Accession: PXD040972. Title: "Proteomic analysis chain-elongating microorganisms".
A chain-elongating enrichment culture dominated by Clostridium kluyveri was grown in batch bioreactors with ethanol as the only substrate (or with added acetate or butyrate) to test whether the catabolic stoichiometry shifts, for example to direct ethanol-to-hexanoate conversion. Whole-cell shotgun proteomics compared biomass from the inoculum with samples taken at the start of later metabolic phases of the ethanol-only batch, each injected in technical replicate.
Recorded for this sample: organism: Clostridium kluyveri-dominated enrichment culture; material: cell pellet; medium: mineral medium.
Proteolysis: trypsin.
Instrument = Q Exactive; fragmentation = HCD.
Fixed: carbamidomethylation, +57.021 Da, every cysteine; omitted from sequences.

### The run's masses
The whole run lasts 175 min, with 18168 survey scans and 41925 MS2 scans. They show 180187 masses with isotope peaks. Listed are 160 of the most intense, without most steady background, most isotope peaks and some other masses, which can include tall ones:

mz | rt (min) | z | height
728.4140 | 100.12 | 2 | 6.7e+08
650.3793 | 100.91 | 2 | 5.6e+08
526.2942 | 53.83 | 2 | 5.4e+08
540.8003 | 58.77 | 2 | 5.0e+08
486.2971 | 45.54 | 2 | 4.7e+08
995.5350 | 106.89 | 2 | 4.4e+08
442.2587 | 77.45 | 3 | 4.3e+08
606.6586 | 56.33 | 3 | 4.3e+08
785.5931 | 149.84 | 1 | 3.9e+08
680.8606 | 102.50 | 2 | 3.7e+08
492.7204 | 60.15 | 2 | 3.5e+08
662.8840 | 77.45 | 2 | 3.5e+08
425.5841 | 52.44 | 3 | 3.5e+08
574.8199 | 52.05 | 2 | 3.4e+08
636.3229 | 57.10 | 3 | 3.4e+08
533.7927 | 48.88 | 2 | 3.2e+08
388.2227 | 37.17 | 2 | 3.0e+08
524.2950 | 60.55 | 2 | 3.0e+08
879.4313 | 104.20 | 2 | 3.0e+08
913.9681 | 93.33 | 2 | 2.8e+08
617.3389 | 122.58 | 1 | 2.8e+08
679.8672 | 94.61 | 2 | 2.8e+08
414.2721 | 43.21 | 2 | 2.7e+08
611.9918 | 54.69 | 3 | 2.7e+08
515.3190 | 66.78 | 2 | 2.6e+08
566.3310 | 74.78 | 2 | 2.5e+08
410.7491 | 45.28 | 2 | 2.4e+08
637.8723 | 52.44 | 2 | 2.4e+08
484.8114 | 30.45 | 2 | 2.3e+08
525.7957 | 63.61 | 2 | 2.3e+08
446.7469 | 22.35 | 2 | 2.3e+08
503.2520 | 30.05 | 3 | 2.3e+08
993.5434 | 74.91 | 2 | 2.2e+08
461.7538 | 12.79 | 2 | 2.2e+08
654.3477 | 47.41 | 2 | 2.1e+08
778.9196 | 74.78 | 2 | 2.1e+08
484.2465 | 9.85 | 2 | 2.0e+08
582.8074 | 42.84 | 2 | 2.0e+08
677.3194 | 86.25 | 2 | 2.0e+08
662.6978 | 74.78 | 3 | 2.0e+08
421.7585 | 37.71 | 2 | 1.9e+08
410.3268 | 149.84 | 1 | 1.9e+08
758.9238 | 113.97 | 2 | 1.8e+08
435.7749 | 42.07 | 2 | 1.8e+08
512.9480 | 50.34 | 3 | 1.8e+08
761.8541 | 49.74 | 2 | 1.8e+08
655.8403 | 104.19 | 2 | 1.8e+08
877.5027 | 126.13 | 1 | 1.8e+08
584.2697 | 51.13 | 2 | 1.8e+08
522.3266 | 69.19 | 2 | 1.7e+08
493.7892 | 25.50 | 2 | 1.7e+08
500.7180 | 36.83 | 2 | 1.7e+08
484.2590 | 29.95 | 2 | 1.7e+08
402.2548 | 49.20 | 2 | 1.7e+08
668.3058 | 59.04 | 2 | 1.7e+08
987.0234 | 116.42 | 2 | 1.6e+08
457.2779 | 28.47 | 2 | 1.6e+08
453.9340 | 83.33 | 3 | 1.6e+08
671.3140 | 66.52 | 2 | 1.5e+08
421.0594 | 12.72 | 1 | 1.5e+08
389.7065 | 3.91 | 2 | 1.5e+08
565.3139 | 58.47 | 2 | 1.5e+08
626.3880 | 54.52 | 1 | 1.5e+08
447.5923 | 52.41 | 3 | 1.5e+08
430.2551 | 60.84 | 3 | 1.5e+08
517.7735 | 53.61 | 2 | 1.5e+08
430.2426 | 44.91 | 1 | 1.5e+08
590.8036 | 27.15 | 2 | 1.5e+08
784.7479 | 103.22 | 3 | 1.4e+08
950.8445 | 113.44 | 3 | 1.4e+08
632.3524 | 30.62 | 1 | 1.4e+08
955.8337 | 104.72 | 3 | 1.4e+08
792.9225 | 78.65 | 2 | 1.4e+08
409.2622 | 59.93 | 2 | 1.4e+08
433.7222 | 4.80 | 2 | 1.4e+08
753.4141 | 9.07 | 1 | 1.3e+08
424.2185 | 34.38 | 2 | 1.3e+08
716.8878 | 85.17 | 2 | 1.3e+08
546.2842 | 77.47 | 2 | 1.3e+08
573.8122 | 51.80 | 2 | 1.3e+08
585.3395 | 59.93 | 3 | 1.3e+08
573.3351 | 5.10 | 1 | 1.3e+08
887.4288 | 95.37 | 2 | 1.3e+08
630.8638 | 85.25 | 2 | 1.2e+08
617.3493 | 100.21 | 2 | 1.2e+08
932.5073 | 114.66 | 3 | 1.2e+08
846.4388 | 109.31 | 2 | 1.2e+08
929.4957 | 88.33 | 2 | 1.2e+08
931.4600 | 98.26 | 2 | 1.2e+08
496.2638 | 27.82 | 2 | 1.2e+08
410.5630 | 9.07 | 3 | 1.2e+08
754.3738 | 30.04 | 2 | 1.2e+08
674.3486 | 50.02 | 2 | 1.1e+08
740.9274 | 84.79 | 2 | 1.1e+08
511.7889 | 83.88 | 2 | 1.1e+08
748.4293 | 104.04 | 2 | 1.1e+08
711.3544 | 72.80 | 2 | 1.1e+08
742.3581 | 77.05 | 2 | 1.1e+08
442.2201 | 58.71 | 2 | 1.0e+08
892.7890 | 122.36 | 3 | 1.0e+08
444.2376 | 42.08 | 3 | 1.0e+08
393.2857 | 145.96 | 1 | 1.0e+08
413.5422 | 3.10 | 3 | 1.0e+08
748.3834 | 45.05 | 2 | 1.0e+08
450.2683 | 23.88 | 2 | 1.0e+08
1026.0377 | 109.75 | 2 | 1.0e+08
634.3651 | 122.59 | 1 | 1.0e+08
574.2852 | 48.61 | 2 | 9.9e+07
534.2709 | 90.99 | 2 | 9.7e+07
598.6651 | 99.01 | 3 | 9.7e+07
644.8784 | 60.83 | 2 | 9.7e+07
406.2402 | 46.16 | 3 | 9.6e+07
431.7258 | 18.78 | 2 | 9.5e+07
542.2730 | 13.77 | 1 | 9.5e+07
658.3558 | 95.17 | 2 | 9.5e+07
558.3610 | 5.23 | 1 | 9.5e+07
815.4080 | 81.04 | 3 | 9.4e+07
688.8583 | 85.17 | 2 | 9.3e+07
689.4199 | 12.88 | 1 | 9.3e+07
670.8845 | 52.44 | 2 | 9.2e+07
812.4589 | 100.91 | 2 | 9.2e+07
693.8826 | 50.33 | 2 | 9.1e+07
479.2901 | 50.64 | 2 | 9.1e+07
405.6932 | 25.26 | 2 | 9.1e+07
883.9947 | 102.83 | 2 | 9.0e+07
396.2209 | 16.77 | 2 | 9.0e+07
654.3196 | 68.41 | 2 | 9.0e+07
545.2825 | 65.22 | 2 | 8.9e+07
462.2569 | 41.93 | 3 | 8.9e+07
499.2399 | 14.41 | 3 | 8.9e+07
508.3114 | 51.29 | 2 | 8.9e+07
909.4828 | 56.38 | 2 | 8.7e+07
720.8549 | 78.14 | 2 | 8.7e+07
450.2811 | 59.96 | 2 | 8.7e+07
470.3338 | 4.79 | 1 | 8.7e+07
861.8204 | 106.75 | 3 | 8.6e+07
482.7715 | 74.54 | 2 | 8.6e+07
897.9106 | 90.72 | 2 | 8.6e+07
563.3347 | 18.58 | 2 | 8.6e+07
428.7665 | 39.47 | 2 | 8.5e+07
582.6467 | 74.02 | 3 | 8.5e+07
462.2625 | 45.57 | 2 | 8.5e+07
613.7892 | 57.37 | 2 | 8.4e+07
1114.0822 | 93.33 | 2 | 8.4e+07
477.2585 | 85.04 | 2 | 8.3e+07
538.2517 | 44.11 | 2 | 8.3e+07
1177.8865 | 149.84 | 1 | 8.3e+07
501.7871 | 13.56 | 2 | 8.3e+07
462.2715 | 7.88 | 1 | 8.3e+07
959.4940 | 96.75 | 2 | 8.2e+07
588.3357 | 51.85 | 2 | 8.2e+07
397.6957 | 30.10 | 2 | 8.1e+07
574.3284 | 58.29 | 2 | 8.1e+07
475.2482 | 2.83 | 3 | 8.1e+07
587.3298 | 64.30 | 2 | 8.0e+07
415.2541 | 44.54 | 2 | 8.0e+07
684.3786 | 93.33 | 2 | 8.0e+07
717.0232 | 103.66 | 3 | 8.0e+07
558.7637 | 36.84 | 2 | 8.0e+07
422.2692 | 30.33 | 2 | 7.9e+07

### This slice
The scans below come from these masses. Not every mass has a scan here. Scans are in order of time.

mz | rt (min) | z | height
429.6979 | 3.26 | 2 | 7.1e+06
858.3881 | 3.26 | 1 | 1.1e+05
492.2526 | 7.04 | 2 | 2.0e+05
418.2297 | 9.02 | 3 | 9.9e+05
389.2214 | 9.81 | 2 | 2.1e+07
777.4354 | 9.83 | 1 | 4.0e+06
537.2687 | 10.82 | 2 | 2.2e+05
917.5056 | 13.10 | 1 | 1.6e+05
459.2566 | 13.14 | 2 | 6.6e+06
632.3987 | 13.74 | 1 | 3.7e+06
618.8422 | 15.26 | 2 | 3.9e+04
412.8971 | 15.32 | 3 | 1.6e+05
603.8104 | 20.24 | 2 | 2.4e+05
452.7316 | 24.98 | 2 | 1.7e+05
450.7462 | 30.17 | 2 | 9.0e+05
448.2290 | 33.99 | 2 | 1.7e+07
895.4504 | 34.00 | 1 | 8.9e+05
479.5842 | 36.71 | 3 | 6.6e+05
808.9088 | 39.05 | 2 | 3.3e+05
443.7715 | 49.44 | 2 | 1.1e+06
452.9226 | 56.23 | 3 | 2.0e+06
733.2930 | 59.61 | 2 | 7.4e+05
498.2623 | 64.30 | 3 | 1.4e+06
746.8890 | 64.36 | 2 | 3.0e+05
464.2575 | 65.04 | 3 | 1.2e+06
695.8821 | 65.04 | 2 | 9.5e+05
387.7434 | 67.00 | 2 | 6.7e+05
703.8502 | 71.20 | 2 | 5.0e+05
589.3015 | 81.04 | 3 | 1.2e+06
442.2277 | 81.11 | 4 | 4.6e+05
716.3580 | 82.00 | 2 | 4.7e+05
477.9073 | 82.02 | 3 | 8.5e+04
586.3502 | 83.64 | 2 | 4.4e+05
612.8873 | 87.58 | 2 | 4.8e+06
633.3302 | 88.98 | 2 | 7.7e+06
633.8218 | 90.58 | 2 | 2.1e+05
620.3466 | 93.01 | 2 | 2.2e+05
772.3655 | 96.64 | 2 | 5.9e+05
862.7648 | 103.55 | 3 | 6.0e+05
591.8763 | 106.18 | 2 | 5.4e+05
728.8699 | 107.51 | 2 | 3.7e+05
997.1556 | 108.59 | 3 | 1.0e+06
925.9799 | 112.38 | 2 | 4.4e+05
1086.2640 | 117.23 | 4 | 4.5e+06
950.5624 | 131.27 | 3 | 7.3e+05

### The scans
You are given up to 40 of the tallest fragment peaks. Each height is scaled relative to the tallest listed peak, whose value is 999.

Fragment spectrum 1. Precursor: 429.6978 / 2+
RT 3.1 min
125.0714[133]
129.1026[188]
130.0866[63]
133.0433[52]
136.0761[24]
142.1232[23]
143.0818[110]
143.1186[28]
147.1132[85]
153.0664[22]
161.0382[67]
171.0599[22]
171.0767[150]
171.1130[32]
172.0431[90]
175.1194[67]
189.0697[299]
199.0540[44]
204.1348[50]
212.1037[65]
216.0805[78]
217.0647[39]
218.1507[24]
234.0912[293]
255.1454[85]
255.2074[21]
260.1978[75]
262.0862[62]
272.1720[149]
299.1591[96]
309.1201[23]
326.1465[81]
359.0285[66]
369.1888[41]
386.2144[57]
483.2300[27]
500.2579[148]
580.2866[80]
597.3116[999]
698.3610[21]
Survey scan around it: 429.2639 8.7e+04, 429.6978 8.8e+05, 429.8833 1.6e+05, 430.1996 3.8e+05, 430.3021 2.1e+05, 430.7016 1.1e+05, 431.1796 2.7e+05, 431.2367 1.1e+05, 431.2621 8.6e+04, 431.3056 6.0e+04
Top hit: CTPNNPR, very high, 99%
Labelled peaks:
m/z 133.04: a1
m/z 175.12: y1
m/z 212.10: PN internal
m/z 234.09: a2
m/z 255.15: y2-NH3
m/z 262.09: b2
m/z 272.17: y2
m/z 299.16: y5 2+
m/z 326.15: PNN internal
m/z 369.19: y3-NH3
m/z 386.21: y3
m/z 483.23: y4-NH3
m/z 500.26: y4
m/z 580.29: y5-NH3
m/z 597.31: y5
m/z 698.36: y6

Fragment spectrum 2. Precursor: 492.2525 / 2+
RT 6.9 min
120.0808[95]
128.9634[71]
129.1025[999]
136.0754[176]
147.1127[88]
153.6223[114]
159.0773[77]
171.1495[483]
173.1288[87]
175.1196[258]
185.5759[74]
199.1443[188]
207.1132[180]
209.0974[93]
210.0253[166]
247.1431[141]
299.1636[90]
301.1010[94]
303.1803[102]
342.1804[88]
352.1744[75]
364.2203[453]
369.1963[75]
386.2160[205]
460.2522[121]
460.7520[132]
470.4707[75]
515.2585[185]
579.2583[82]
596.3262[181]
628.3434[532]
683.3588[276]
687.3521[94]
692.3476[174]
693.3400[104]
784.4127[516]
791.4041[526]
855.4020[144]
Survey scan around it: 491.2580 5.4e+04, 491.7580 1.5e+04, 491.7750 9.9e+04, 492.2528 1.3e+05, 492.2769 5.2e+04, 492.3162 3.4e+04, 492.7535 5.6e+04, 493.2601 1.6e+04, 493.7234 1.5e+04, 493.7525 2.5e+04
Top hit: KYIEM[+15.9949]GAR, high, 90%
Labelled peaks:
m/z 136.08: imm Y
m/z 175.12: y1
m/z 303.18: y3
m/z 386.22: y4-CH4SO
m/z 460.25: p-CH4SO 2+
m/z 460.75: p-CH4SO 2+ isotope
m/z 515.26: y5-CH4SO
m/z 579.26: y5
m/z 628.34: y6-CH4SO
m/z 692.35: y6
m/z 791.40: y7-CH4SO
m/z 855.40: y7

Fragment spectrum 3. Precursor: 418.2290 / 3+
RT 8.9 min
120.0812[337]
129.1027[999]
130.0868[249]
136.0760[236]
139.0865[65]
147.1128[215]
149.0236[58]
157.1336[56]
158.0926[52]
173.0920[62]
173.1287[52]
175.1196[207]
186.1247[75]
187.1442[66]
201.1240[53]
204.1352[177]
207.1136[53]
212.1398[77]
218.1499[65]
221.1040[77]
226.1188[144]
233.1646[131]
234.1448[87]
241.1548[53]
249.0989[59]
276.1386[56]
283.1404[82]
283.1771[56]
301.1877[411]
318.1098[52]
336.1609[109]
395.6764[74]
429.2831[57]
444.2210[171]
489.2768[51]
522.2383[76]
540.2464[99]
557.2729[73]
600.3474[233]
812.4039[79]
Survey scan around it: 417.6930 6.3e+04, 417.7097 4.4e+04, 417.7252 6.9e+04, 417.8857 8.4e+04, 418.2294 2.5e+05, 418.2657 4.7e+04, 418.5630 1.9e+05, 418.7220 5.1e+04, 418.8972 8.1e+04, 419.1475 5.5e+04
Top hit: M[+15.9949]KYTIGNKPGK, very high, 99%
Labelled peaks:
m/z 129.10: y1-H2O
m/z 130.09: y1-NH3
m/z 136.08: imm Y
m/z 147.11: y1
m/z 186.12: y2-H2O
m/z 204.14: y2
m/z 212.14: b2-CH4SO
m/z 276.14: b2
m/z 283.18: y3-H2O
m/z 301.19: y3
m/z 429.28: y4
m/z 489.28: y9 2+
m/z 522.24: b4-H2O
m/z 540.25: b4
m/z 600.35: y6

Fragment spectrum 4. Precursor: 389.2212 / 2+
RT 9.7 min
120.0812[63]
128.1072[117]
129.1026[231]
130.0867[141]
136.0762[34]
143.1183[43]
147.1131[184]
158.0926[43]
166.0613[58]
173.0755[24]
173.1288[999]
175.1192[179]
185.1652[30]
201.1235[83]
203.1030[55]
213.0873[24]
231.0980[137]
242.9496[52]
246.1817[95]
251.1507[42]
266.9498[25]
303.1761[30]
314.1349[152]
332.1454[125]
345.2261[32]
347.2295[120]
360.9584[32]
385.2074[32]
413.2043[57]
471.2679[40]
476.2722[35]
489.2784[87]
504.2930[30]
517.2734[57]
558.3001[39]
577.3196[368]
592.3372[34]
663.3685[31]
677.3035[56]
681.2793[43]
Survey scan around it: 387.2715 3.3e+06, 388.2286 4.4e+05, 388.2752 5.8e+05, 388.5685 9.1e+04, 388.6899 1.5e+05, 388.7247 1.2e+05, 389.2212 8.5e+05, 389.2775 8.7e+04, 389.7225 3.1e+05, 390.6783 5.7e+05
Top hit: SITETVK, very high, 99%
Labelled peaks:
m/z 129.10: y1-H2O
m/z 130.09: y1-NH3
m/z 147.11: y1
m/z 173.13: a2
m/z 201.12: b2
m/z 203.10: TE-CO internal
m/z 213.09: TE-H2O internal
m/z 231.10: TE internal
m/z 246.18: y2
m/z 314.13: TET-H2O internal
m/z 332.15: TET internal
m/z 347.23: y3
m/z 413.20: b4-H2O
m/z 476.27: y4
m/z 577.32: y5

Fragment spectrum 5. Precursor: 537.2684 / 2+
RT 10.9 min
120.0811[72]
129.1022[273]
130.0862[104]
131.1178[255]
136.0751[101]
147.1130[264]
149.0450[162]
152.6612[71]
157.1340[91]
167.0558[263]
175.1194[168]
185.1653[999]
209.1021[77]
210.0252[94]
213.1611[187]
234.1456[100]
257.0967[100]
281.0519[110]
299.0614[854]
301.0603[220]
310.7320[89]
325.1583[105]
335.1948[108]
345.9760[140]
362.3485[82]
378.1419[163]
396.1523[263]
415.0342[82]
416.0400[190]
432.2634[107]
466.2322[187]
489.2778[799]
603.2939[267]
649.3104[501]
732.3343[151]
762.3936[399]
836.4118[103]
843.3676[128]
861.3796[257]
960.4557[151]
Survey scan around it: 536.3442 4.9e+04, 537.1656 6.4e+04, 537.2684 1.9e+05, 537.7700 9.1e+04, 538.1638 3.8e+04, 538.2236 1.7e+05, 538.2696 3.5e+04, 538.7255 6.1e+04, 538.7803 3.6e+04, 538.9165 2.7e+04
Top hit: LVEEHMTSK, very high, 99%
Labelled peaks:
m/z 129.10: y1-H2O
m/z 130.09: y1-NH3
m/z 147.11: y1
m/z 185.17: a2
m/z 213.16: b2
m/z 234.15: y2
m/z 335.19: y3
m/z 378.14: EEH-H2O internal
m/z 396.15: EEH internal
m/z 466.23: y4
m/z 603.29: y5
m/z 732.33: y6
m/z 843.37: y7-H2O
m/z 861.38: y7
m/z 960.46: y8

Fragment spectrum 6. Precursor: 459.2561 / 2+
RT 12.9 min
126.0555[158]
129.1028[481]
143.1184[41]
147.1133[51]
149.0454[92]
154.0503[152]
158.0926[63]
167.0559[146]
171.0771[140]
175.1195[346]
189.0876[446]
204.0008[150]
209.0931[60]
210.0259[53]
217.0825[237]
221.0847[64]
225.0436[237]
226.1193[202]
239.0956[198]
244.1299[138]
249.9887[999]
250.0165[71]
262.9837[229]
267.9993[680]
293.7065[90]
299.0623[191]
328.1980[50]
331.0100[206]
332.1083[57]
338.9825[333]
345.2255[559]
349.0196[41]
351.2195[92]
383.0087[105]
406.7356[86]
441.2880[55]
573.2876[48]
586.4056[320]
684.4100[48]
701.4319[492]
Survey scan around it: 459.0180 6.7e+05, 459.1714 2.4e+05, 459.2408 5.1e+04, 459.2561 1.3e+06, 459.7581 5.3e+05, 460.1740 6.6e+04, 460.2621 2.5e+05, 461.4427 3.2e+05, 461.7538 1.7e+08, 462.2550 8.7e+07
Top hit: SEDKLGIR, high, 95%
Labelled peaks:
m/z 158.09: y1-NH3
m/z 175.12: y1
m/z 189.09: a2
m/z 217.08: b2
m/z 293.71: y5 2+
m/z 328.20: y3-NH3
m/z 332.11: b3
m/z 345.23: y3
m/z 351.22: y6 2+
m/z 406.74: y7-H2O 2+
m/z 441.29: y4-NH3
m/z 573.29: b5
m/z 586.41: y5
m/z 684.41: y6-NH3
m/z 701.43: y6

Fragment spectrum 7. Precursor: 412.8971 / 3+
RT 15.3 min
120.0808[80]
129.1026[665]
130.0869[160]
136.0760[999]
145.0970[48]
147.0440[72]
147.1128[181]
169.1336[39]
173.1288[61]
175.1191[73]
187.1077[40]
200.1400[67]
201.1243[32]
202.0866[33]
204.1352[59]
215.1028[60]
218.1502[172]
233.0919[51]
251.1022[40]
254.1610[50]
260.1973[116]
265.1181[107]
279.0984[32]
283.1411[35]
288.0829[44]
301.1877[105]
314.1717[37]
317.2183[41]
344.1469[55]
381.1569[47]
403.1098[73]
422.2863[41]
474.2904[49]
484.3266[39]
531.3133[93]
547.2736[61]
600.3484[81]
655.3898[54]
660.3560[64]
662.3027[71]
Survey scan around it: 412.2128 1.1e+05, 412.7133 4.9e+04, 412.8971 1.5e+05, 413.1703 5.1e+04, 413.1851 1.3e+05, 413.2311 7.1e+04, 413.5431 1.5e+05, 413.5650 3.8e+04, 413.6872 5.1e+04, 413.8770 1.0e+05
Against scan 3, this peptide measures about 16.00 Da lighter. Shared peaks include that scan's y1, y2, y3 and y6.
Top hit: MKYTIGNKPGK, high, 90%
Labelled peaks:
m/z 129.10: y1-H2O
m/z 130.09: y1-NH3
m/z 136.08: imm Y
m/z 147.11: y1
m/z 187.11: y2-NH3
m/z 204.14: y2
m/z 301.19: y3
m/z 600.35: y6

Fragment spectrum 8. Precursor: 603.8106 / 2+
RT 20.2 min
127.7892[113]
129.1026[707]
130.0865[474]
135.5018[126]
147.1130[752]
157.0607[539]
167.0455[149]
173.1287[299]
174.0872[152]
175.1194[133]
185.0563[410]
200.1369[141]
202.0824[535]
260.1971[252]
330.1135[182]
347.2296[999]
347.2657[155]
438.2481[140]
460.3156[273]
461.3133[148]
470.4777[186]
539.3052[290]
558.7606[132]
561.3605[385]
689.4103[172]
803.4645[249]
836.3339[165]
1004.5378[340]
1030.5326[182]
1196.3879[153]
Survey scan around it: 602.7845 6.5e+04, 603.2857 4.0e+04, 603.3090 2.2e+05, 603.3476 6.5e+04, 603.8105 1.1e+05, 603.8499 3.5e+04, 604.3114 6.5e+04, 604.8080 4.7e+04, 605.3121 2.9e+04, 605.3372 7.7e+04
Top hit: SNSNNQTISLK via the M+1 peak, very high, 99%
Labelled peaks:
m/z 129.10: y1-H2O
m/z 130.09: y1-NH3
m/z 147.11: y1
m/z 174.09: a2
m/z 185.06: b2-NH3
m/z 202.08: b2
m/z 260.20: y2
m/z 347.23: y3
m/z 460.32: y4
m/z 561.36: y5
m/z 803.46: y7
m/z 1004.54: y9

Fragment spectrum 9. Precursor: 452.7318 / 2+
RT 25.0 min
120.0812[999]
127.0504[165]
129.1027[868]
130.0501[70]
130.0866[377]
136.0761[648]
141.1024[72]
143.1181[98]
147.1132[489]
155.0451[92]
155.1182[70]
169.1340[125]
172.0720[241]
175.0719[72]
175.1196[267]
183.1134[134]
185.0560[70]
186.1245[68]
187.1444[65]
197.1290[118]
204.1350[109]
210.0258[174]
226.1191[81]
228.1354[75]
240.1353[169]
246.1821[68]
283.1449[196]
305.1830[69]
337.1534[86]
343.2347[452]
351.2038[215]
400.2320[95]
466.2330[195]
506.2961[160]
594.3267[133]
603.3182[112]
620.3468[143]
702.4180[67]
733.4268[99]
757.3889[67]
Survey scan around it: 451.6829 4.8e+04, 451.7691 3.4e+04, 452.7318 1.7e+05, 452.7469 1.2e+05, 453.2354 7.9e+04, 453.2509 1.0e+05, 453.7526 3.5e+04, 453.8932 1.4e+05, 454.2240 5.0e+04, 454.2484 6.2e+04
Top hit: FYKDFGK, very high, 99%
Labelled peaks:
m/z 120.08: imm F
m/z 129.10: y1-H2O
m/z 130.09: y1-NH3
m/z 136.08: imm Y
m/z 147.11: y1
m/z 186.12: y2-H2O
m/z 204.14: y2
m/z 283.14: a2
m/z 351.20: y3
m/z 466.23: y4
m/z 594.33: y5
m/z 757.39: y6

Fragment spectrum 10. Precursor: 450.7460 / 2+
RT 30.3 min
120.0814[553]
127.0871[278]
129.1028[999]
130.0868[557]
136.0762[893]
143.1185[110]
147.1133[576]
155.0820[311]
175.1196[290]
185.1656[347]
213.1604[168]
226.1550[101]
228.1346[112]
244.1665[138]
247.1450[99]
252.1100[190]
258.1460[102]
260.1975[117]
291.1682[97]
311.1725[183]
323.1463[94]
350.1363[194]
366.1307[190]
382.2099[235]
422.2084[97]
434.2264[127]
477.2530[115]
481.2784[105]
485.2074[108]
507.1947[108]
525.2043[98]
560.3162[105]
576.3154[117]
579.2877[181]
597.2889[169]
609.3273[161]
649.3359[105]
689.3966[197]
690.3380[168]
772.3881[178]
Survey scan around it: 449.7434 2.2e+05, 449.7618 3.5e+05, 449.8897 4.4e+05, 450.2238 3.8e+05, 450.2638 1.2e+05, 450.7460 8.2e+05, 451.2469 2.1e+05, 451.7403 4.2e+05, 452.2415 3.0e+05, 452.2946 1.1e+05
Top hit: KYSDFIK, very high, 98%
Labelled peaks:
m/z 120.08: imm F
m/z 129.10: y1-H2O
m/z 130.09: y1-NH3
m/z 136.08: imm Y
m/z 147.11: y1
m/z 260.20: y2
m/z 350.14: SDF internal
m/z 366.13: YSD internal
m/z 609.33: y5
m/z 772.39: y6

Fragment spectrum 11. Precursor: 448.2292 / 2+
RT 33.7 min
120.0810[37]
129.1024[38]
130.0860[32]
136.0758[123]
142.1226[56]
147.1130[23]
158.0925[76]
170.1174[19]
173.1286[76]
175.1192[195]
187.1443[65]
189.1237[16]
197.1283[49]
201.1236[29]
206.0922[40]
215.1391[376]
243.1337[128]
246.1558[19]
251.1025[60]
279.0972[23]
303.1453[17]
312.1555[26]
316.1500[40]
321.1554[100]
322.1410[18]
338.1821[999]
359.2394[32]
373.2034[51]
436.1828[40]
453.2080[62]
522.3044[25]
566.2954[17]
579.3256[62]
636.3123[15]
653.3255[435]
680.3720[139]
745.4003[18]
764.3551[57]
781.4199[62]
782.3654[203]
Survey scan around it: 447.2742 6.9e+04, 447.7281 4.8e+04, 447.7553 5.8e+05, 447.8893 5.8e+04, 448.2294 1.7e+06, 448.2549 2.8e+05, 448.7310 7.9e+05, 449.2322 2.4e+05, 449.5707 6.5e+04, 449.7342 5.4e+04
Top hit: IESIDYR, very high, 99%
Labelled peaks:
m/z 136.08: imm Y
m/z 158.09: y1-NH3
m/z 173.13: SI-CO internal
m/z 175.12: y1
m/z 201.12: SI internal
m/z 215.14: a2
m/z 243.13: b2
m/z 251.10: DY-CO internal
m/z 279.10: DY internal
m/z 312.16: b3-H2O
m/z 316.15: SID internal
m/z 321.16: y2-NH3
m/z 338.18: y2
m/z 436.18: y3-NH3
m/z 453.21: y3
m/z 566.30: y4
m/z 653.33: y5
m/z 764.36: y6-H2O
m/z 782.37: y6
Probable co-eluting peptide: ITTGYLAR/2 at m/z 447.76, with y2 246.16, y3 359.24, y4 522.30, y5 579.33, y6 680.37, y7 781.42

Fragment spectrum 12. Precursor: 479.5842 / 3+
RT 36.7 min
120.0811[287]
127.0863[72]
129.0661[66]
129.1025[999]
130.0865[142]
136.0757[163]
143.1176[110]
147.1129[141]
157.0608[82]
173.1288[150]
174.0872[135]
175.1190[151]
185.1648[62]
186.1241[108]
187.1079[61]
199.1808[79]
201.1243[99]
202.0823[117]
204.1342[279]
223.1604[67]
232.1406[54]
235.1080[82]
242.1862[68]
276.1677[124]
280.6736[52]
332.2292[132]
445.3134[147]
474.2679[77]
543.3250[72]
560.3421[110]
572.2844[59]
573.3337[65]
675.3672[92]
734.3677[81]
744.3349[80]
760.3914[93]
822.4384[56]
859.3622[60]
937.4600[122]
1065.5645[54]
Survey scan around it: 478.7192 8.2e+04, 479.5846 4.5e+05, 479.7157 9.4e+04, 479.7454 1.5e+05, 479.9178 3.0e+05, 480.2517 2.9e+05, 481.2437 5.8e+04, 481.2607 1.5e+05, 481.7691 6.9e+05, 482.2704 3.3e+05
Top hit: NSGIKDFDDLKGK, very high, 99%
Labelled peaks:
m/z 120.08: imm F
m/z 129.10: y1-H2O
m/z 130.09: y1-NH3
m/z 147.11: y1
m/z 174.09: a2
m/z 186.12: y2-H2O
m/z 187.11: y2-NH3
m/z 202.08: b2
m/z 204.13: y2
m/z 223.16: y4 2+
m/z 280.67: y5 2+
m/z 332.23: y3
m/z 445.31: y4
m/z 560.34: y5
m/z 675.37: y6
m/z 822.44: y7
m/z 937.46: y8
m/z 1065.56: y9

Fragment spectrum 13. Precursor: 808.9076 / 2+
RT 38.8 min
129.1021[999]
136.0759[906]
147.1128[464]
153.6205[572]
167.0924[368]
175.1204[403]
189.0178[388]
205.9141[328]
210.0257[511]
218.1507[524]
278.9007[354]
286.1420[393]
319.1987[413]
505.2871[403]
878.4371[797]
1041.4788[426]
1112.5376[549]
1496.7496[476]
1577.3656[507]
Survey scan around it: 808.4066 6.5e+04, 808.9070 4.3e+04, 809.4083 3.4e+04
Top hit: SRGELYATYAGQTAK via the M+1 peak, high, 90%
Labelled peaks:
m/z 129.10: y1-H2O
m/z 136.08: imm Y
m/z 147.11: y1
m/z 218.15: y2
m/z 319.20: y3
m/z 878.44: b8
m/z 1112.54: b10

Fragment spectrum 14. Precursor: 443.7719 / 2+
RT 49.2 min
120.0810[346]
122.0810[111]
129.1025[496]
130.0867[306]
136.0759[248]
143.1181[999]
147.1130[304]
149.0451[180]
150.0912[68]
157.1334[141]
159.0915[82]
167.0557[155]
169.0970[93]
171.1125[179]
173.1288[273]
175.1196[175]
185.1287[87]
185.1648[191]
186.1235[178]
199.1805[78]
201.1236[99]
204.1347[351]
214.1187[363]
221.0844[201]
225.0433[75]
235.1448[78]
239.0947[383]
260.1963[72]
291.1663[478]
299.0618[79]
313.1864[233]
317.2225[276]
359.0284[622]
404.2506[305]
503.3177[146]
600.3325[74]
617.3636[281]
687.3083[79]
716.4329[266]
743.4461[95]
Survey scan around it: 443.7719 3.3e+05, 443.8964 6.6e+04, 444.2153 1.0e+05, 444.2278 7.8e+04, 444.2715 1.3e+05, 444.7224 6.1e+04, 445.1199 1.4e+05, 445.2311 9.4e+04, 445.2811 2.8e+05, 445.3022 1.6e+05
Top hit: GIVNVISGK, very high, 99%
Labelled peaks:
m/z 129.10: y1-H2O
m/z 130.09: y1-NH3
m/z 143.12: a2
m/z 147.11: y1
m/z 171.11: b2
m/z 186.12: y2-H2O
m/z 204.13: y2
m/z 291.17: y3
m/z 313.19: VNV internal
m/z 404.25: y4
m/z 503.32: y5
m/z 600.33: y6-NH3
m/z 617.36: y6
m/z 716.43: y7

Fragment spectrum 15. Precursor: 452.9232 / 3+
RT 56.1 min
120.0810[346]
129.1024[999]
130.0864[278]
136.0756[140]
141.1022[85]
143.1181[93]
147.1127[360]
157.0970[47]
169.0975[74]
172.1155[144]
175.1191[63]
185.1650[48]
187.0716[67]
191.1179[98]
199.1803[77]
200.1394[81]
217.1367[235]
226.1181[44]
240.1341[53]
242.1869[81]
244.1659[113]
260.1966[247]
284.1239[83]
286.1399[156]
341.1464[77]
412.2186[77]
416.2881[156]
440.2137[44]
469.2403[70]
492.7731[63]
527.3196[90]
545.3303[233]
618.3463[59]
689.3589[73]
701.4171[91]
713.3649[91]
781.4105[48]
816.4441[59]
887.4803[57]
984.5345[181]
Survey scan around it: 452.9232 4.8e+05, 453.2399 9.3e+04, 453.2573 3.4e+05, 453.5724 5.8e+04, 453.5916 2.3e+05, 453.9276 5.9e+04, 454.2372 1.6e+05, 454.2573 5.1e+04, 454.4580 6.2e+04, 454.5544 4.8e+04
Top hit: not identified

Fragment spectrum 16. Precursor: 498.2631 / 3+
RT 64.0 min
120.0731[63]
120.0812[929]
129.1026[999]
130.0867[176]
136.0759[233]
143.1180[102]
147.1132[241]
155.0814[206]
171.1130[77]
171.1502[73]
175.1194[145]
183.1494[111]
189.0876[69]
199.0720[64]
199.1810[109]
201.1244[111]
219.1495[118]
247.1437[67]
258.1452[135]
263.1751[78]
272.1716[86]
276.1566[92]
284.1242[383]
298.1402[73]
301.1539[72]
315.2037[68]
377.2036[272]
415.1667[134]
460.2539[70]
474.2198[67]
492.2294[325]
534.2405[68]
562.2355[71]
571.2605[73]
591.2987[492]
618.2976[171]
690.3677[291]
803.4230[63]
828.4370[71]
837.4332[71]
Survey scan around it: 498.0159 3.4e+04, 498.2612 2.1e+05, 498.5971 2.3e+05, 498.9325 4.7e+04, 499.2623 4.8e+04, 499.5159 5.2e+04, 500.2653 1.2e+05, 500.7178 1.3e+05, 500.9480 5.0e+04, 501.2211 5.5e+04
Top hit: LKPGEMFVVDTEK, very high, 99%
Labelled peaks:
m/z 120.08: imm F
m/z 129.10: y1-H2O
m/z 130.09: y1-NH3
m/z 147.11: y1
m/z 155.08: PG internal
m/z 219.15: FV-CO internal
m/z 247.14: FV internal
m/z 258.15: y2-H2O
m/z 276.16: y2
m/z 284.12: PGE internal
m/z 377.20: y3
m/z 415.17: PGEM internal
m/z 474.22: y4-H2O
m/z 492.23: y4
m/z 562.24: PGEMF internal
m/z 591.30: y5
m/z 690.37: y6
m/z 803.42: b7
m/z 837.43: y7

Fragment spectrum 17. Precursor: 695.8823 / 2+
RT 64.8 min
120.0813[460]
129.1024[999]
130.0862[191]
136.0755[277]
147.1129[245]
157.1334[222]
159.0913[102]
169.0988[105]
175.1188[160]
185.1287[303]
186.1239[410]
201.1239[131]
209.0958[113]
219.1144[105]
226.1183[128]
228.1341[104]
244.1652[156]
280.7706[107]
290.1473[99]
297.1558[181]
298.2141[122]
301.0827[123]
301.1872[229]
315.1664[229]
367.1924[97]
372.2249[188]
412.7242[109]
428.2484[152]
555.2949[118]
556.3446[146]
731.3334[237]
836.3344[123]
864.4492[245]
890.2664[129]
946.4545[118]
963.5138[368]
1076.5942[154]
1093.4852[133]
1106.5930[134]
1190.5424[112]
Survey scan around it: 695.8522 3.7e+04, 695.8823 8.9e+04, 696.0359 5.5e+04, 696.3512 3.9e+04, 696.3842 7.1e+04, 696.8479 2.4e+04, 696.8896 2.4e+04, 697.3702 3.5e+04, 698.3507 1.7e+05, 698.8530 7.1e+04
Top hit: GKEIVVLDNFEK, high, 90%
Labelled peaks:
m/z 120.08: imm F
m/z 129.10: y1-H2O
m/z 130.09: y1-NH3
m/z 147.11: y1
m/z 169.10: b2-NH3
m/z 186.12: b2
m/z 297.16: b3-H2O
m/z 315.17: b3
m/z 428.25: b4
m/z 864.45: y7
m/z 963.51: y8
m/z 1076.59: y9

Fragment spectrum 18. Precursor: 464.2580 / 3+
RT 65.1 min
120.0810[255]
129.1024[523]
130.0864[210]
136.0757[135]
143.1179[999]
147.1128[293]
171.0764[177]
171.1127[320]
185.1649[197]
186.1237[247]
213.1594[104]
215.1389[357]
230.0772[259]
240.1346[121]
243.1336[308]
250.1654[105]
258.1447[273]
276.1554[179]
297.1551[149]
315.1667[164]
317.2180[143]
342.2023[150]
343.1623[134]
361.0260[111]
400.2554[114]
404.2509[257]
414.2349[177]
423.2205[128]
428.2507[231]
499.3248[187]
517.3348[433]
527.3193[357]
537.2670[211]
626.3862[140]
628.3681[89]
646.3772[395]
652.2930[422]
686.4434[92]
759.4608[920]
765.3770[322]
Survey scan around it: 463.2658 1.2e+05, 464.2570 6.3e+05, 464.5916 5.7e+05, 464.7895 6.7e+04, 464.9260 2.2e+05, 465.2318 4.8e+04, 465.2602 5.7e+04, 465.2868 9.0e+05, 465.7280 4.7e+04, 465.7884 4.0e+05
The same neutral mass as scan 17, at another charge and at about the same time. Shared peaks include that scan's b2, b3, b4 and y1.
Top hit: GKEIVVLDNFEK, very high, 99%
Labelled peaks:
m/z 120.08: imm F
m/z 129.10: y1-H2O
m/z 130.09: y1-NH3
m/z 147.11: y1
m/z 186.12: b2
m/z 258.14: y2-H2O
m/z 276.16: y2
m/z 297.16: b3-H2O
m/z 315.17: b3
m/z 342.20: EIV internal
m/z 343.16: LDN internal
m/z 400.26: a4
m/z 423.22: y3
m/z 428.25: b4
m/z 499.32: a5
m/z 527.32: b5
m/z 537.27: y4
m/z 626.39: b6
m/z 652.29: y5
m/z 765.38: y6

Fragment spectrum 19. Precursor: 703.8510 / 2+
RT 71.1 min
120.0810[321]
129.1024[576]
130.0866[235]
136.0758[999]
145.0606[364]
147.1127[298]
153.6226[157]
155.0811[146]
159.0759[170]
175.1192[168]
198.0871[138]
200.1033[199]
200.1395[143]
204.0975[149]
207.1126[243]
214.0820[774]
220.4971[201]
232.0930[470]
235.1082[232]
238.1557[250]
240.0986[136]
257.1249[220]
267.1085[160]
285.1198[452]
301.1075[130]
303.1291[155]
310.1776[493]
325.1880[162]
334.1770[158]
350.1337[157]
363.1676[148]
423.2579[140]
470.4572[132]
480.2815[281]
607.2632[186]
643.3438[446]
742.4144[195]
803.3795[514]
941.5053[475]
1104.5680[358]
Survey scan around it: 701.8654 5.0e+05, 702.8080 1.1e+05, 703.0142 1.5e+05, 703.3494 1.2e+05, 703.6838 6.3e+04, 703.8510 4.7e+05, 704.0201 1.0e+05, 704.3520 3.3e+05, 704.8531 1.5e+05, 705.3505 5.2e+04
Top hit: SGSAYAQVYGLYK, very high, 99%
Labelled peaks:
m/z 129.10: y1-H2O
m/z 130.09: y1-NH3
m/z 136.08: imm Y
m/z 145.06: b2
m/z 147.11: y1
m/z 159.08: SA internal
m/z 200.10: AQ internal
m/z 204.10: a3
m/z 207.11: AY-CO internal
m/z 214.08: b3-H2O
m/z 232.09: b3
m/z 235.11: AY internal
m/z 285.12: b4-H2O
m/z 303.13: b4
m/z 310.18: y2
m/z 334.18: YGL internal
m/z 363.17: YAQ internal
m/z 423.26: y3
m/z 480.28: y4
m/z 643.34: y5
m/z 742.41: y6
m/z 941.51: y8
m/z 1104.57: y9

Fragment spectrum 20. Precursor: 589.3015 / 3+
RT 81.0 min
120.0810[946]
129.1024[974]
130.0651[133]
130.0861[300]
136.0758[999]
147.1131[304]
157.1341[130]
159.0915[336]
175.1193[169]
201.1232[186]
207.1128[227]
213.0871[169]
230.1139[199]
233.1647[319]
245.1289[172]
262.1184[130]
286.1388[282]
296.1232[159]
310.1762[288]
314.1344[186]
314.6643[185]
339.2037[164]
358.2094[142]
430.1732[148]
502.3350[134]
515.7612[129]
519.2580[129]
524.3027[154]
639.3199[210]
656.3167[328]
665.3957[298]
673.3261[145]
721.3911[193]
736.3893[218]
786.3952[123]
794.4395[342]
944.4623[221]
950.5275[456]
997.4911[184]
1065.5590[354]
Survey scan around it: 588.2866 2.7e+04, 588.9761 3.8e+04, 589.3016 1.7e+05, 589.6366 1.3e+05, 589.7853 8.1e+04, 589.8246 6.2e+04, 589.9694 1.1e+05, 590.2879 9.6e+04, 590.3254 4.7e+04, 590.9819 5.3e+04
Top hit: KGGEFHLFNPDTIYK, very high, 99%
Labelled peaks:
m/z 120.08: imm F
m/z 129.10: y1-H2O
m/z 130.09: y1-NH3
m/z 136.08: imm Y
m/z 147.11: y1
m/z 296.12: PDT-H2O internal
m/z 310.18: y2
m/z 314.13: PDT internal
m/z 515.76: b9 2+
m/z 519.26: b5
m/z 524.30: y4
m/z 656.32: b6
m/z 736.39: y6
m/z 997.49: y8
Probable co-eluting peptide: IDGVEYTILR/2 at m/z 589.82, with y1 175.12, b3 286.14, y4 502.34, y5 665.40, y6 794.44, y8 950.53, y9 1065.56

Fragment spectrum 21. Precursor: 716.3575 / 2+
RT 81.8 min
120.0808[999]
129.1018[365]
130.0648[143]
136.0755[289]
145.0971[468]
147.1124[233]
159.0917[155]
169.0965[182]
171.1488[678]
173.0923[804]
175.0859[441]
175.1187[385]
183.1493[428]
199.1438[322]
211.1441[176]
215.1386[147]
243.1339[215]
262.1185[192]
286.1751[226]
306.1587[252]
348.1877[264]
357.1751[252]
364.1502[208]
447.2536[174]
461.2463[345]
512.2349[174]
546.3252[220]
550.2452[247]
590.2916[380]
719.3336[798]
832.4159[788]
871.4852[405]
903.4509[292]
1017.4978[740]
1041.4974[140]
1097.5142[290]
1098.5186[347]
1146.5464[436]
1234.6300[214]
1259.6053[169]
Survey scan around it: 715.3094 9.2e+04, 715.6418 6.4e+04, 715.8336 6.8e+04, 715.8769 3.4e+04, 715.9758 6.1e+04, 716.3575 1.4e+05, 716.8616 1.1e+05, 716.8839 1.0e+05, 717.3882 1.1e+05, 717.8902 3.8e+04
Top hit: TALENAIEEASQR, very high, 99%
Labelled peaks:
m/z 145.10: a2
m/z 173.09: b2
m/z 175.12: y1
m/z 215.14: LE-CO internal
m/z 243.13: LE internal
m/z 286.18: b3
m/z 357.18: LEN internal
m/z 461.25: y4
m/z 512.23: b5-NH3
m/z 590.29: y5
m/z 719.33: y6
m/z 832.42: y7
m/z 903.45: y8
m/z 1017.50: y9
m/z 1146.55: y10
m/z 1259.61: y11

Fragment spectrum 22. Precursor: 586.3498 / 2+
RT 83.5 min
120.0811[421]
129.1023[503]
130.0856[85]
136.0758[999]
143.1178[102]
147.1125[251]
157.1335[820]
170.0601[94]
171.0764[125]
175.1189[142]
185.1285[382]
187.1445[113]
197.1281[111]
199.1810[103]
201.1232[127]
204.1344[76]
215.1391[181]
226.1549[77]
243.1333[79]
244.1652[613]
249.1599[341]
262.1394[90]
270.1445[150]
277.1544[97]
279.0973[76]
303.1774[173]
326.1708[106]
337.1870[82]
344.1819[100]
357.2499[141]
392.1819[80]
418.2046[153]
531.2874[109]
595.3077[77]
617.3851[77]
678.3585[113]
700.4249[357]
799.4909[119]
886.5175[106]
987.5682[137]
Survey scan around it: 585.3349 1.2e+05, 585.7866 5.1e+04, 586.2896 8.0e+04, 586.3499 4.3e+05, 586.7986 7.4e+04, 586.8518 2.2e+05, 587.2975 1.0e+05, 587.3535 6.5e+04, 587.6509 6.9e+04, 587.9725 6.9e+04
Top hit: ALTSVITELPK, very high, 99%
Labelled peaks:
m/z 129.10: y1-H2O
m/z 130.09: y1-NH3
m/z 147.11: y1
m/z 157.13: a2
m/z 185.13: b2
m/z 226.15: y2-H2O
m/z 244.17: y2
m/z 326.17: ITE-H2O internal
m/z 344.18: ITE internal
m/z 357.25: y3
m/z 700.42: y6
m/z 799.49: y7
m/z 886.52: y8
m/z 987.57: y9

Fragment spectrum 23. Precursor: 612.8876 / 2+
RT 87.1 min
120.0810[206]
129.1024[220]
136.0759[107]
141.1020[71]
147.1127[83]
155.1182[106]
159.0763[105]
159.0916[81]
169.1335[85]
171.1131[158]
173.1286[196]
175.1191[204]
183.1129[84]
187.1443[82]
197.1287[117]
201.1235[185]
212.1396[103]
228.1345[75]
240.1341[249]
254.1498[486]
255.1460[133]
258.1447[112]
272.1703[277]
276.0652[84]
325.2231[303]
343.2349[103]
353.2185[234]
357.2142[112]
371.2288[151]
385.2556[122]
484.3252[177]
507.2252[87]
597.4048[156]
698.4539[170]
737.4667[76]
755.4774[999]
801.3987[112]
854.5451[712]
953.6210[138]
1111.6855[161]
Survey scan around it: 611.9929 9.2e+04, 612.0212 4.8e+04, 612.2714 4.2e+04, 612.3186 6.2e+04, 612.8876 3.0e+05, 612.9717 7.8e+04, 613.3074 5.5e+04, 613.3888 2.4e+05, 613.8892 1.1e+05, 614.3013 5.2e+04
Top hit: IGTVVGTLVIPR, very high, 99%
Labelled peaks:
m/z 159.08: GT internal
m/z 171.11: b2
m/z 173.13: TV-CO internal
m/z 175.12: y1
m/z 183.11: TV-H2O internal
m/z 201.12: TV internal
m/z 240.13: GTV-H2O internal
m/z 254.15: b3-H2O
m/z 255.15: y2-NH3
m/z 258.14: GTV internal
m/z 272.17: y2
m/z 343.23: a4
m/z 353.22: b4-H2O
m/z 357.21: GTVV internal
m/z 371.23: b4
m/z 385.26: y3
m/z 484.33: y4
m/z 597.40: y5
m/z 698.45: y6
m/z 737.47: y7-H2O
m/z 755.48: y7
m/z 854.55: y8
m/z 1111.69: y11

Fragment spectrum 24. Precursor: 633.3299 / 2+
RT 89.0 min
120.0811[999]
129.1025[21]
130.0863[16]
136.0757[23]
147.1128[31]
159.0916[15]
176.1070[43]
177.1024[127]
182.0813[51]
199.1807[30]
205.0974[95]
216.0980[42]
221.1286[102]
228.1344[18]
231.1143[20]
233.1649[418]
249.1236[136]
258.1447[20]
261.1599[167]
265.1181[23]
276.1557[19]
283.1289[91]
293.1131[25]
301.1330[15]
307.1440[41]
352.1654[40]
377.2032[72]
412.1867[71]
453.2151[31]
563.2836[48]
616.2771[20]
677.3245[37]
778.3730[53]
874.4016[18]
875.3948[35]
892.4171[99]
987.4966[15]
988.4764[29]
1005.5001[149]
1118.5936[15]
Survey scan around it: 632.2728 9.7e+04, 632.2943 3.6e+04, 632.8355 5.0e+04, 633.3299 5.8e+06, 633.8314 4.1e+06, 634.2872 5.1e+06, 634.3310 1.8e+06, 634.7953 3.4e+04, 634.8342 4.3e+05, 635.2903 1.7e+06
Top hit: FLLNTNWTEK, very high, 99%
Labelled peaks:
m/z 120.08: imm F
m/z 129.10: y1-H2O
m/z 130.09: y1-NH3
m/z 147.11: y1
m/z 159.09: imm W
m/z 216.10: NT internal
m/z 228.13: LN internal
m/z 233.16: a2
m/z 258.14: y2-H2O
m/z 261.16: b2
m/z 276.16: y2
m/z 377.20: y3
m/z 563.28: y4
m/z 677.32: y5
m/z 778.37: y6
m/z 874.40: y7-H2O
m/z 875.39: y7-NH3
m/z 892.42: y7
m/z 987.50: y8-H2O
m/z 988.48: y8-NH3
m/z 1005.50: y8
m/z 1118.59: y9

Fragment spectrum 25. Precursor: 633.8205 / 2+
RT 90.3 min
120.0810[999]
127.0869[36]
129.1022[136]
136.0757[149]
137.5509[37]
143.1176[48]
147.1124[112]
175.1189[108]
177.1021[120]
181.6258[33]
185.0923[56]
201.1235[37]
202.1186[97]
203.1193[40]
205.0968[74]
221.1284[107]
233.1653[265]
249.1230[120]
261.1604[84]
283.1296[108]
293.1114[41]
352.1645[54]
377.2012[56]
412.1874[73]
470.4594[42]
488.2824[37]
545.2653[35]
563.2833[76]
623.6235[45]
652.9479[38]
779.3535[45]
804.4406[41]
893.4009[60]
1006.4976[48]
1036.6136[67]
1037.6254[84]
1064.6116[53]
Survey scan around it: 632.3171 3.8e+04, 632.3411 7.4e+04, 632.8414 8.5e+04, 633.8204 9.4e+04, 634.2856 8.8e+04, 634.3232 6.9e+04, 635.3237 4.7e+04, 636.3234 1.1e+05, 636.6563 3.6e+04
Relative to scan 24, this peptide measures about 0.98 Da heavier. The peaks in common include that scan's b2, y1, y3 and y4. Moved by the same mass: that scan's y6 to 779.35, y7 to 893.40, y8 to 1006.50.
Top hit: FLLNTN[+0.9840]WTEK, high, 95%
Labelled peaks:
m/z 120.08: imm F
m/z 129.10: y1-H2O
m/z 147.11: y1
m/z 233.17: a2
m/z 261.16: b2
m/z 377.20: y3
m/z 488.28: b4
m/z 545.27: y4-H2O
m/z 563.28: y4
m/z 779.35: y6
m/z 893.40: y7
m/z 1006.50: y8

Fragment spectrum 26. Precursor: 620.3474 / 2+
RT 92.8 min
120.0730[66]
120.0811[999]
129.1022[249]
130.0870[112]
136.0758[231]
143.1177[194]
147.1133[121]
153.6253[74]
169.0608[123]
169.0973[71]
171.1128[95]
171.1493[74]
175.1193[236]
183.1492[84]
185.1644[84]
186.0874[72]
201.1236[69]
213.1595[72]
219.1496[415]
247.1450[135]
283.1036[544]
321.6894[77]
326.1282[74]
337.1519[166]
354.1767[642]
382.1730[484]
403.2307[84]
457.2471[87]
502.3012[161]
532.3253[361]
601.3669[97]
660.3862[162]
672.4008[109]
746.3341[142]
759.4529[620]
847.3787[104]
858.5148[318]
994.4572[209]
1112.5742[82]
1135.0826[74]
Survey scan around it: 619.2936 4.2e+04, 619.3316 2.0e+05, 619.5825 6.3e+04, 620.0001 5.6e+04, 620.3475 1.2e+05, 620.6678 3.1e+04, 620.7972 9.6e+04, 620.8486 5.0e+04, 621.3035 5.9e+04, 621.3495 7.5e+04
Top hit: [-17.0265]-QGNVVVQPIFR, very high, 99%
Labelled peaks:
m/z 120.08: imm F
m/z 169.06: b2
m/z 175.12: y1
m/z 283.10: b3
m/z 354.18: a4
m/z 382.17: b4
m/z 532.33: y4
m/z 660.39: y5
m/z 759.45: y6
m/z 858.51: y7

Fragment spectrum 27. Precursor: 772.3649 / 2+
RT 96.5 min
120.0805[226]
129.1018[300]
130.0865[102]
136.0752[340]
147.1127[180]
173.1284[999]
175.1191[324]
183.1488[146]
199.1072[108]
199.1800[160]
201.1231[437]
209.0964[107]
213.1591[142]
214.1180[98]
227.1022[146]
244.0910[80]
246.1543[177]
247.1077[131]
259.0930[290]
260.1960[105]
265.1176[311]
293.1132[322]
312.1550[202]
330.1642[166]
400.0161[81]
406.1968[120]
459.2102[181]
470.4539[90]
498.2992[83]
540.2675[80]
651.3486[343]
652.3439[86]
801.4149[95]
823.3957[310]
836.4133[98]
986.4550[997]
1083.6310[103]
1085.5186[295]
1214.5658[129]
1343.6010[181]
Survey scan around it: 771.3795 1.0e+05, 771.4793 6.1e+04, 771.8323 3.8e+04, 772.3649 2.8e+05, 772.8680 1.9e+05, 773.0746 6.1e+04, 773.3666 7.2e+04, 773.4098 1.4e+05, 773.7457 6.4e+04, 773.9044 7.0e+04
Top hit: SLEEVYGDLYEAR, very high, 99%
Labelled peaks:
m/z 136.08: imm Y
m/z 173.13: a2
m/z 175.12: y1
m/z 201.12: b2
m/z 246.15: y2
m/z 259.09: EE internal
m/z 265.12: YE-CO internal
m/z 293.11: YE internal
m/z 312.16: b3-H2O
m/z 330.16: b3
m/z 406.20: LYE internal
m/z 459.21: b4
m/z 540.27: b5-H2O
m/z 651.35: y5
m/z 823.40: y7
m/z 986.46: y8
m/z 1085.52: y9
m/z 1214.57: y10
m/z 1343.60: y11

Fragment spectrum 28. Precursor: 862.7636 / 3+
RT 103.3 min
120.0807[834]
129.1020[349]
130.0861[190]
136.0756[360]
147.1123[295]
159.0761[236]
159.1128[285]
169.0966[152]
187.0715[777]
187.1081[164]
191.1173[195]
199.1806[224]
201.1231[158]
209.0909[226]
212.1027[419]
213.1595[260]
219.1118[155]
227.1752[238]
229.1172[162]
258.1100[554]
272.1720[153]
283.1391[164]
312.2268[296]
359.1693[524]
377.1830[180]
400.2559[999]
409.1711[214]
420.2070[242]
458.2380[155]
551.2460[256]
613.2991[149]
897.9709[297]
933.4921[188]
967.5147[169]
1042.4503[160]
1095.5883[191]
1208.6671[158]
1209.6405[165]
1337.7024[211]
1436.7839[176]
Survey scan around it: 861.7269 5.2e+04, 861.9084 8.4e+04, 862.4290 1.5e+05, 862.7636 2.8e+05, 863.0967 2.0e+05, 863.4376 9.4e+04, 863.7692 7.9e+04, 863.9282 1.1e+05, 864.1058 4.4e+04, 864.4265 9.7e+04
Top hit: GEAFSVEAPNFVELQVTHTEPGVK via the M+1 peak, high, 90%
Labelled peaks:
m/z 120.08: imm F
m/z 129.10: y1-H2O
m/z 130.09: y1-NH3
m/z 147.11: y1
m/z 159.08: a2
m/z 159.11: SV-CO internal
m/z 169.10: AP internal
m/z 187.07: b2
m/z 187.11: SV internal
m/z 191.12: AF-CO internal
m/z 201.12: VT internal
m/z 212.10: PN internal
m/z 219.11: AF internal
m/z 229.12: VE internal
m/z 258.11: b3
m/z 283.14: APN internal
m/z 359.17: PNF internal
m/z 400.26: y4
m/z 458.24: PNFV internal
m/z 897.97: y16 2+
m/z 933.49: y17 2+
m/z 967.51: y9
m/z 1095.59: y10
m/z 1208.67: y11
m/z 1337.70: y12
m/z 1436.78: y13

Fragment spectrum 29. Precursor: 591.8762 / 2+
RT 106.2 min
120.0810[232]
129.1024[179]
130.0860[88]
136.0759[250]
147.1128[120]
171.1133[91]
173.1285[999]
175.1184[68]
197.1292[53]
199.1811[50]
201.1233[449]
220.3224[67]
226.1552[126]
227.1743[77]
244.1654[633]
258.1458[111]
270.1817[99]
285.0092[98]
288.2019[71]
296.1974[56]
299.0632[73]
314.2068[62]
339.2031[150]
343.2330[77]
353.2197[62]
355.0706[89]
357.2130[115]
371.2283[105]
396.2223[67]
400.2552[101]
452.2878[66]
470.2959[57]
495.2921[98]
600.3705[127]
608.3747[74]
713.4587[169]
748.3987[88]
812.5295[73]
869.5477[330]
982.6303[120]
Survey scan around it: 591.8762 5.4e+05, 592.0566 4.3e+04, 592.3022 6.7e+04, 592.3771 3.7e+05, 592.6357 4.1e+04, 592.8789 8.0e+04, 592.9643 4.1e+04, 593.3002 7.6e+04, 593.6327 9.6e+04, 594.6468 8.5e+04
Top hit: SLIGVLSLGVPK, very high, 99%
Labelled peaks:
m/z 129.10: y1-H2O
m/z 130.09: y1-NH3
m/z 147.11: y1
m/z 171.11: IG internal
m/z 173.13: a2
m/z 197.13: VP internal
m/z 199.18: LI-CO internal
m/z 201.12: b2
m/z 226.16: y2-H2O
m/z 227.17: LI internal
m/z 244.17: y2
m/z 258.15: SLG internal
m/z 270.18: IGV internal
m/z 296.20: b3-H2O
m/z 314.21: b3
m/z 343.23: y3
m/z 353.22: b4-H2O
m/z 357.21: GVLS internal
m/z 371.23: b4
m/z 400.26: y4
m/z 452.29: b5-H2O
m/z 470.30: b5
m/z 600.37: y6
m/z 713.46: y7
m/z 812.53: y8
m/z 869.55: y9
m/z 982.63: y10

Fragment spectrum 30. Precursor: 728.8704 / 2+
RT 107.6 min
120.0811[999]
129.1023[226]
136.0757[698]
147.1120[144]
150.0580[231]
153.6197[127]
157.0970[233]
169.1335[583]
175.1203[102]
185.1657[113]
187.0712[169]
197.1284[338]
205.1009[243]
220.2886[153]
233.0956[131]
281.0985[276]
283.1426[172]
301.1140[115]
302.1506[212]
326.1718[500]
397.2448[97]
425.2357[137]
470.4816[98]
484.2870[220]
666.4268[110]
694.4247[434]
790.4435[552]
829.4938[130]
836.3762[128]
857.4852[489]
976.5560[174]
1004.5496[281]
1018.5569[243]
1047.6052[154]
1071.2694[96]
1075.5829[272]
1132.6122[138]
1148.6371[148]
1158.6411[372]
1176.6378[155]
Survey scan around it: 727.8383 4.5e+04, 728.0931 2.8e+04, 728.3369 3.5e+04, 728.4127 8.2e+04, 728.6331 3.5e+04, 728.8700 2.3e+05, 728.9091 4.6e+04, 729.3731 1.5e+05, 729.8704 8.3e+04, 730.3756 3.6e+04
Top hit: IVRDPIYFATMM, very high, 99%
Labelled peaks:
m/z 120.08: imm F
m/z 136.08: imm Y
m/z 150.06: y1
m/z 185.17: a2
m/z 205.10: TM-CO internal
m/z 233.10: TM internal
m/z 281.10: y2
m/z 326.17: DPI internal
m/z 484.29: b4
m/z 666.43: a6
m/z 694.42: b6
m/z 829.49: a7
m/z 857.49: b7
m/z 976.56: a8
m/z 1004.55: b8
m/z 1075.58: b9
m/z 1148.64: a10
m/z 1176.64: b10

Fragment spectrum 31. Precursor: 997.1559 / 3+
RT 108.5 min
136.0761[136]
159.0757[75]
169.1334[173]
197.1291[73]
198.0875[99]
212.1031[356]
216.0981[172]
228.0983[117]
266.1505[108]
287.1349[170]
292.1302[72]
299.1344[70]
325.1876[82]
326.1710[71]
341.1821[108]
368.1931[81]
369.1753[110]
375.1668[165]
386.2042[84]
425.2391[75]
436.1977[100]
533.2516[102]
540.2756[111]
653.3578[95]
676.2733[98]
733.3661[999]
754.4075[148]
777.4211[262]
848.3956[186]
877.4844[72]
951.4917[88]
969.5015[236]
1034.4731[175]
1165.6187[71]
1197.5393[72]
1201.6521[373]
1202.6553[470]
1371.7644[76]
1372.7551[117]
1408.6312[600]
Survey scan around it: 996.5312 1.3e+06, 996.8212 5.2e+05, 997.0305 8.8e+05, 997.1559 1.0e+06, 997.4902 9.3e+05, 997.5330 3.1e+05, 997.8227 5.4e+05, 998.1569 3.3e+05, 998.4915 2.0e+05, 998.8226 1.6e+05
Top hit: SGAPGGLLTSQPVSASAVPNYWDPTVTCR via the M+1 peak, high, 90%
Labelled peaks:
m/z 136.08: imm Y
m/z 159.08: SA internal
m/z 169.13: PV-CO internal
m/z 197.13: PV internal
m/z 198.09: b3-H2O
m/z 212.10: PN internal
m/z 216.10: b3
m/z 325.19: QPV internal
m/z 375.17: PNY internal
m/z 436.20: y3
m/z 540.28: b7
m/z 653.36: b8
m/z 676.27: PNYWD internal
m/z 733.37: y6
m/z 754.41: b9
m/z 848.40: y7
m/z 951.49: b11-H2O
m/z 969.50: b11
m/z 1034.47: y8
m/z 1165.62: b13
m/z 1197.54: y9
m/z 1408.63: y11

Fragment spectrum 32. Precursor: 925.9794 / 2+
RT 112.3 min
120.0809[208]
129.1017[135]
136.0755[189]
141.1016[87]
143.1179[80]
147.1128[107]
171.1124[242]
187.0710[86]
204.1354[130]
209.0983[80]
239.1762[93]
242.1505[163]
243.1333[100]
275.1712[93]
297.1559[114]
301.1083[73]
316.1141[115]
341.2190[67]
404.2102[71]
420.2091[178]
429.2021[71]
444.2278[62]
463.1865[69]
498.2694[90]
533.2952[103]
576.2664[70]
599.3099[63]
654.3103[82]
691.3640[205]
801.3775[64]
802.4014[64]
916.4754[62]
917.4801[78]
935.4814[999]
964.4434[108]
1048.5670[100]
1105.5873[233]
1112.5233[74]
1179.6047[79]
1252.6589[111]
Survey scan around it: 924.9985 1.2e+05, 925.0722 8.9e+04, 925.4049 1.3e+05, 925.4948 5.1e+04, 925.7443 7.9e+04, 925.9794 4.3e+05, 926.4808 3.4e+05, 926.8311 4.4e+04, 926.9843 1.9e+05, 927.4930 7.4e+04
Top hit: VAIGEEFGLPFGTLSEGK, very high, 99%
Labelled peaks:
m/z 120.08: imm F
m/z 129.10: y1-H2O
m/z 143.12: a2
m/z 147.11: y1
m/z 171.11: b2
m/z 187.07: GE internal
m/z 204.14: y2
m/z 242.15: AIG internal
m/z 316.11: GEE internal
m/z 341.22: b4
m/z 420.21: y4
m/z 533.30: y5
m/z 599.31: b6
m/z 691.36: y7
m/z 916.48: b9
m/z 917.48: p-NH3 2+
m/z 935.48: y9
m/z 1048.57: y10
m/z 1105.59: y11
m/z 1252.66: y12

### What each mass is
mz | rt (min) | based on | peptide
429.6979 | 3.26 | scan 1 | CTPNNPR
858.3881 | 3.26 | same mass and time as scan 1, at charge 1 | CTPNNPR
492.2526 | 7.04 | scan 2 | KYIEM[+15.9949]GAR
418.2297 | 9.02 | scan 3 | M[+15.9949]KYTIGNKPGK
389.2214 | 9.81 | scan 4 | SITETVK
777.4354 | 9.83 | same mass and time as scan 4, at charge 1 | SITETVK
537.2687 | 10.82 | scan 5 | LVEEHMTSK
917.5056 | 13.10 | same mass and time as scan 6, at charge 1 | SEDKLGIR
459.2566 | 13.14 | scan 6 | SEDKLGIR
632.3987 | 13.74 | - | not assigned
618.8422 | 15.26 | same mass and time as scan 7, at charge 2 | MKYTIGNKPGK
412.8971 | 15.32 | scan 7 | MKYTIGNKPGK
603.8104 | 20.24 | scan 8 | SNSNNQTISLK via the M+1 peak
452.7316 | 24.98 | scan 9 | FYKDFGK
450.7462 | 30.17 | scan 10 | KYSDFIK
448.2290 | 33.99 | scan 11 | IESIDYR
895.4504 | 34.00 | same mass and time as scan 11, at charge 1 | IESIDYR
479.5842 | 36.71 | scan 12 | NSGIKDFDDLKGK
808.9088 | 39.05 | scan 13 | SRGELYATYAGQTAK via the M+1 peak
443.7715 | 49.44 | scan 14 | GIVNVISGK
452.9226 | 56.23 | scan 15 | not assigned
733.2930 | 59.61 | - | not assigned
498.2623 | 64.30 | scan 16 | LKPGEMFVVDTEK
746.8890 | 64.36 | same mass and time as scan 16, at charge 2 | LKPGEMFVVDTEK
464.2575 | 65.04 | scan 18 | GKEIVVLDNFEK
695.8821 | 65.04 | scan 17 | GKEIVVLDNFEK
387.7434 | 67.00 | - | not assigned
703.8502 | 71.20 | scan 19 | SGSAYAQVYGLYK
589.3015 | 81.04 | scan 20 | KGGEFHLFNPDTIYK
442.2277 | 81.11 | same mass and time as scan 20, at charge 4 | KGGEFHLFNPDTIYK
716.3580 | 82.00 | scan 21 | TALENAIEEASQR
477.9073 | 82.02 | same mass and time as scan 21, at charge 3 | TALENAIEEASQR
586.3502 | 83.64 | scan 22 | ALTSVITELPK
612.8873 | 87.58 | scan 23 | IGTVVGTLVIPR
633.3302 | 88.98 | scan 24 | FLLNTNWTEK
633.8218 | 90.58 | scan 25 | FLLNTN[+0.9840]WTEK
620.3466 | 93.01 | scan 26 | [-17.0265]-QGNVVVQPIFR
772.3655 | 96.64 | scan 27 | SLEEVYGDLYEAR
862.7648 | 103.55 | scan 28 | GEAFSVEAPNFVELQVTHTEPGVK via the M+1 peak
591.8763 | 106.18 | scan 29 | SLIGVLSLGVPK
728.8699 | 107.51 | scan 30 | IVRDPIYFATMM
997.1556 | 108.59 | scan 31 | SGAPGGLLTSQPVSASAVPNYWDPTVTCR via the M+1 peak
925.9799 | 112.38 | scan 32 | VAIGEEFGLPFGTLSEGK
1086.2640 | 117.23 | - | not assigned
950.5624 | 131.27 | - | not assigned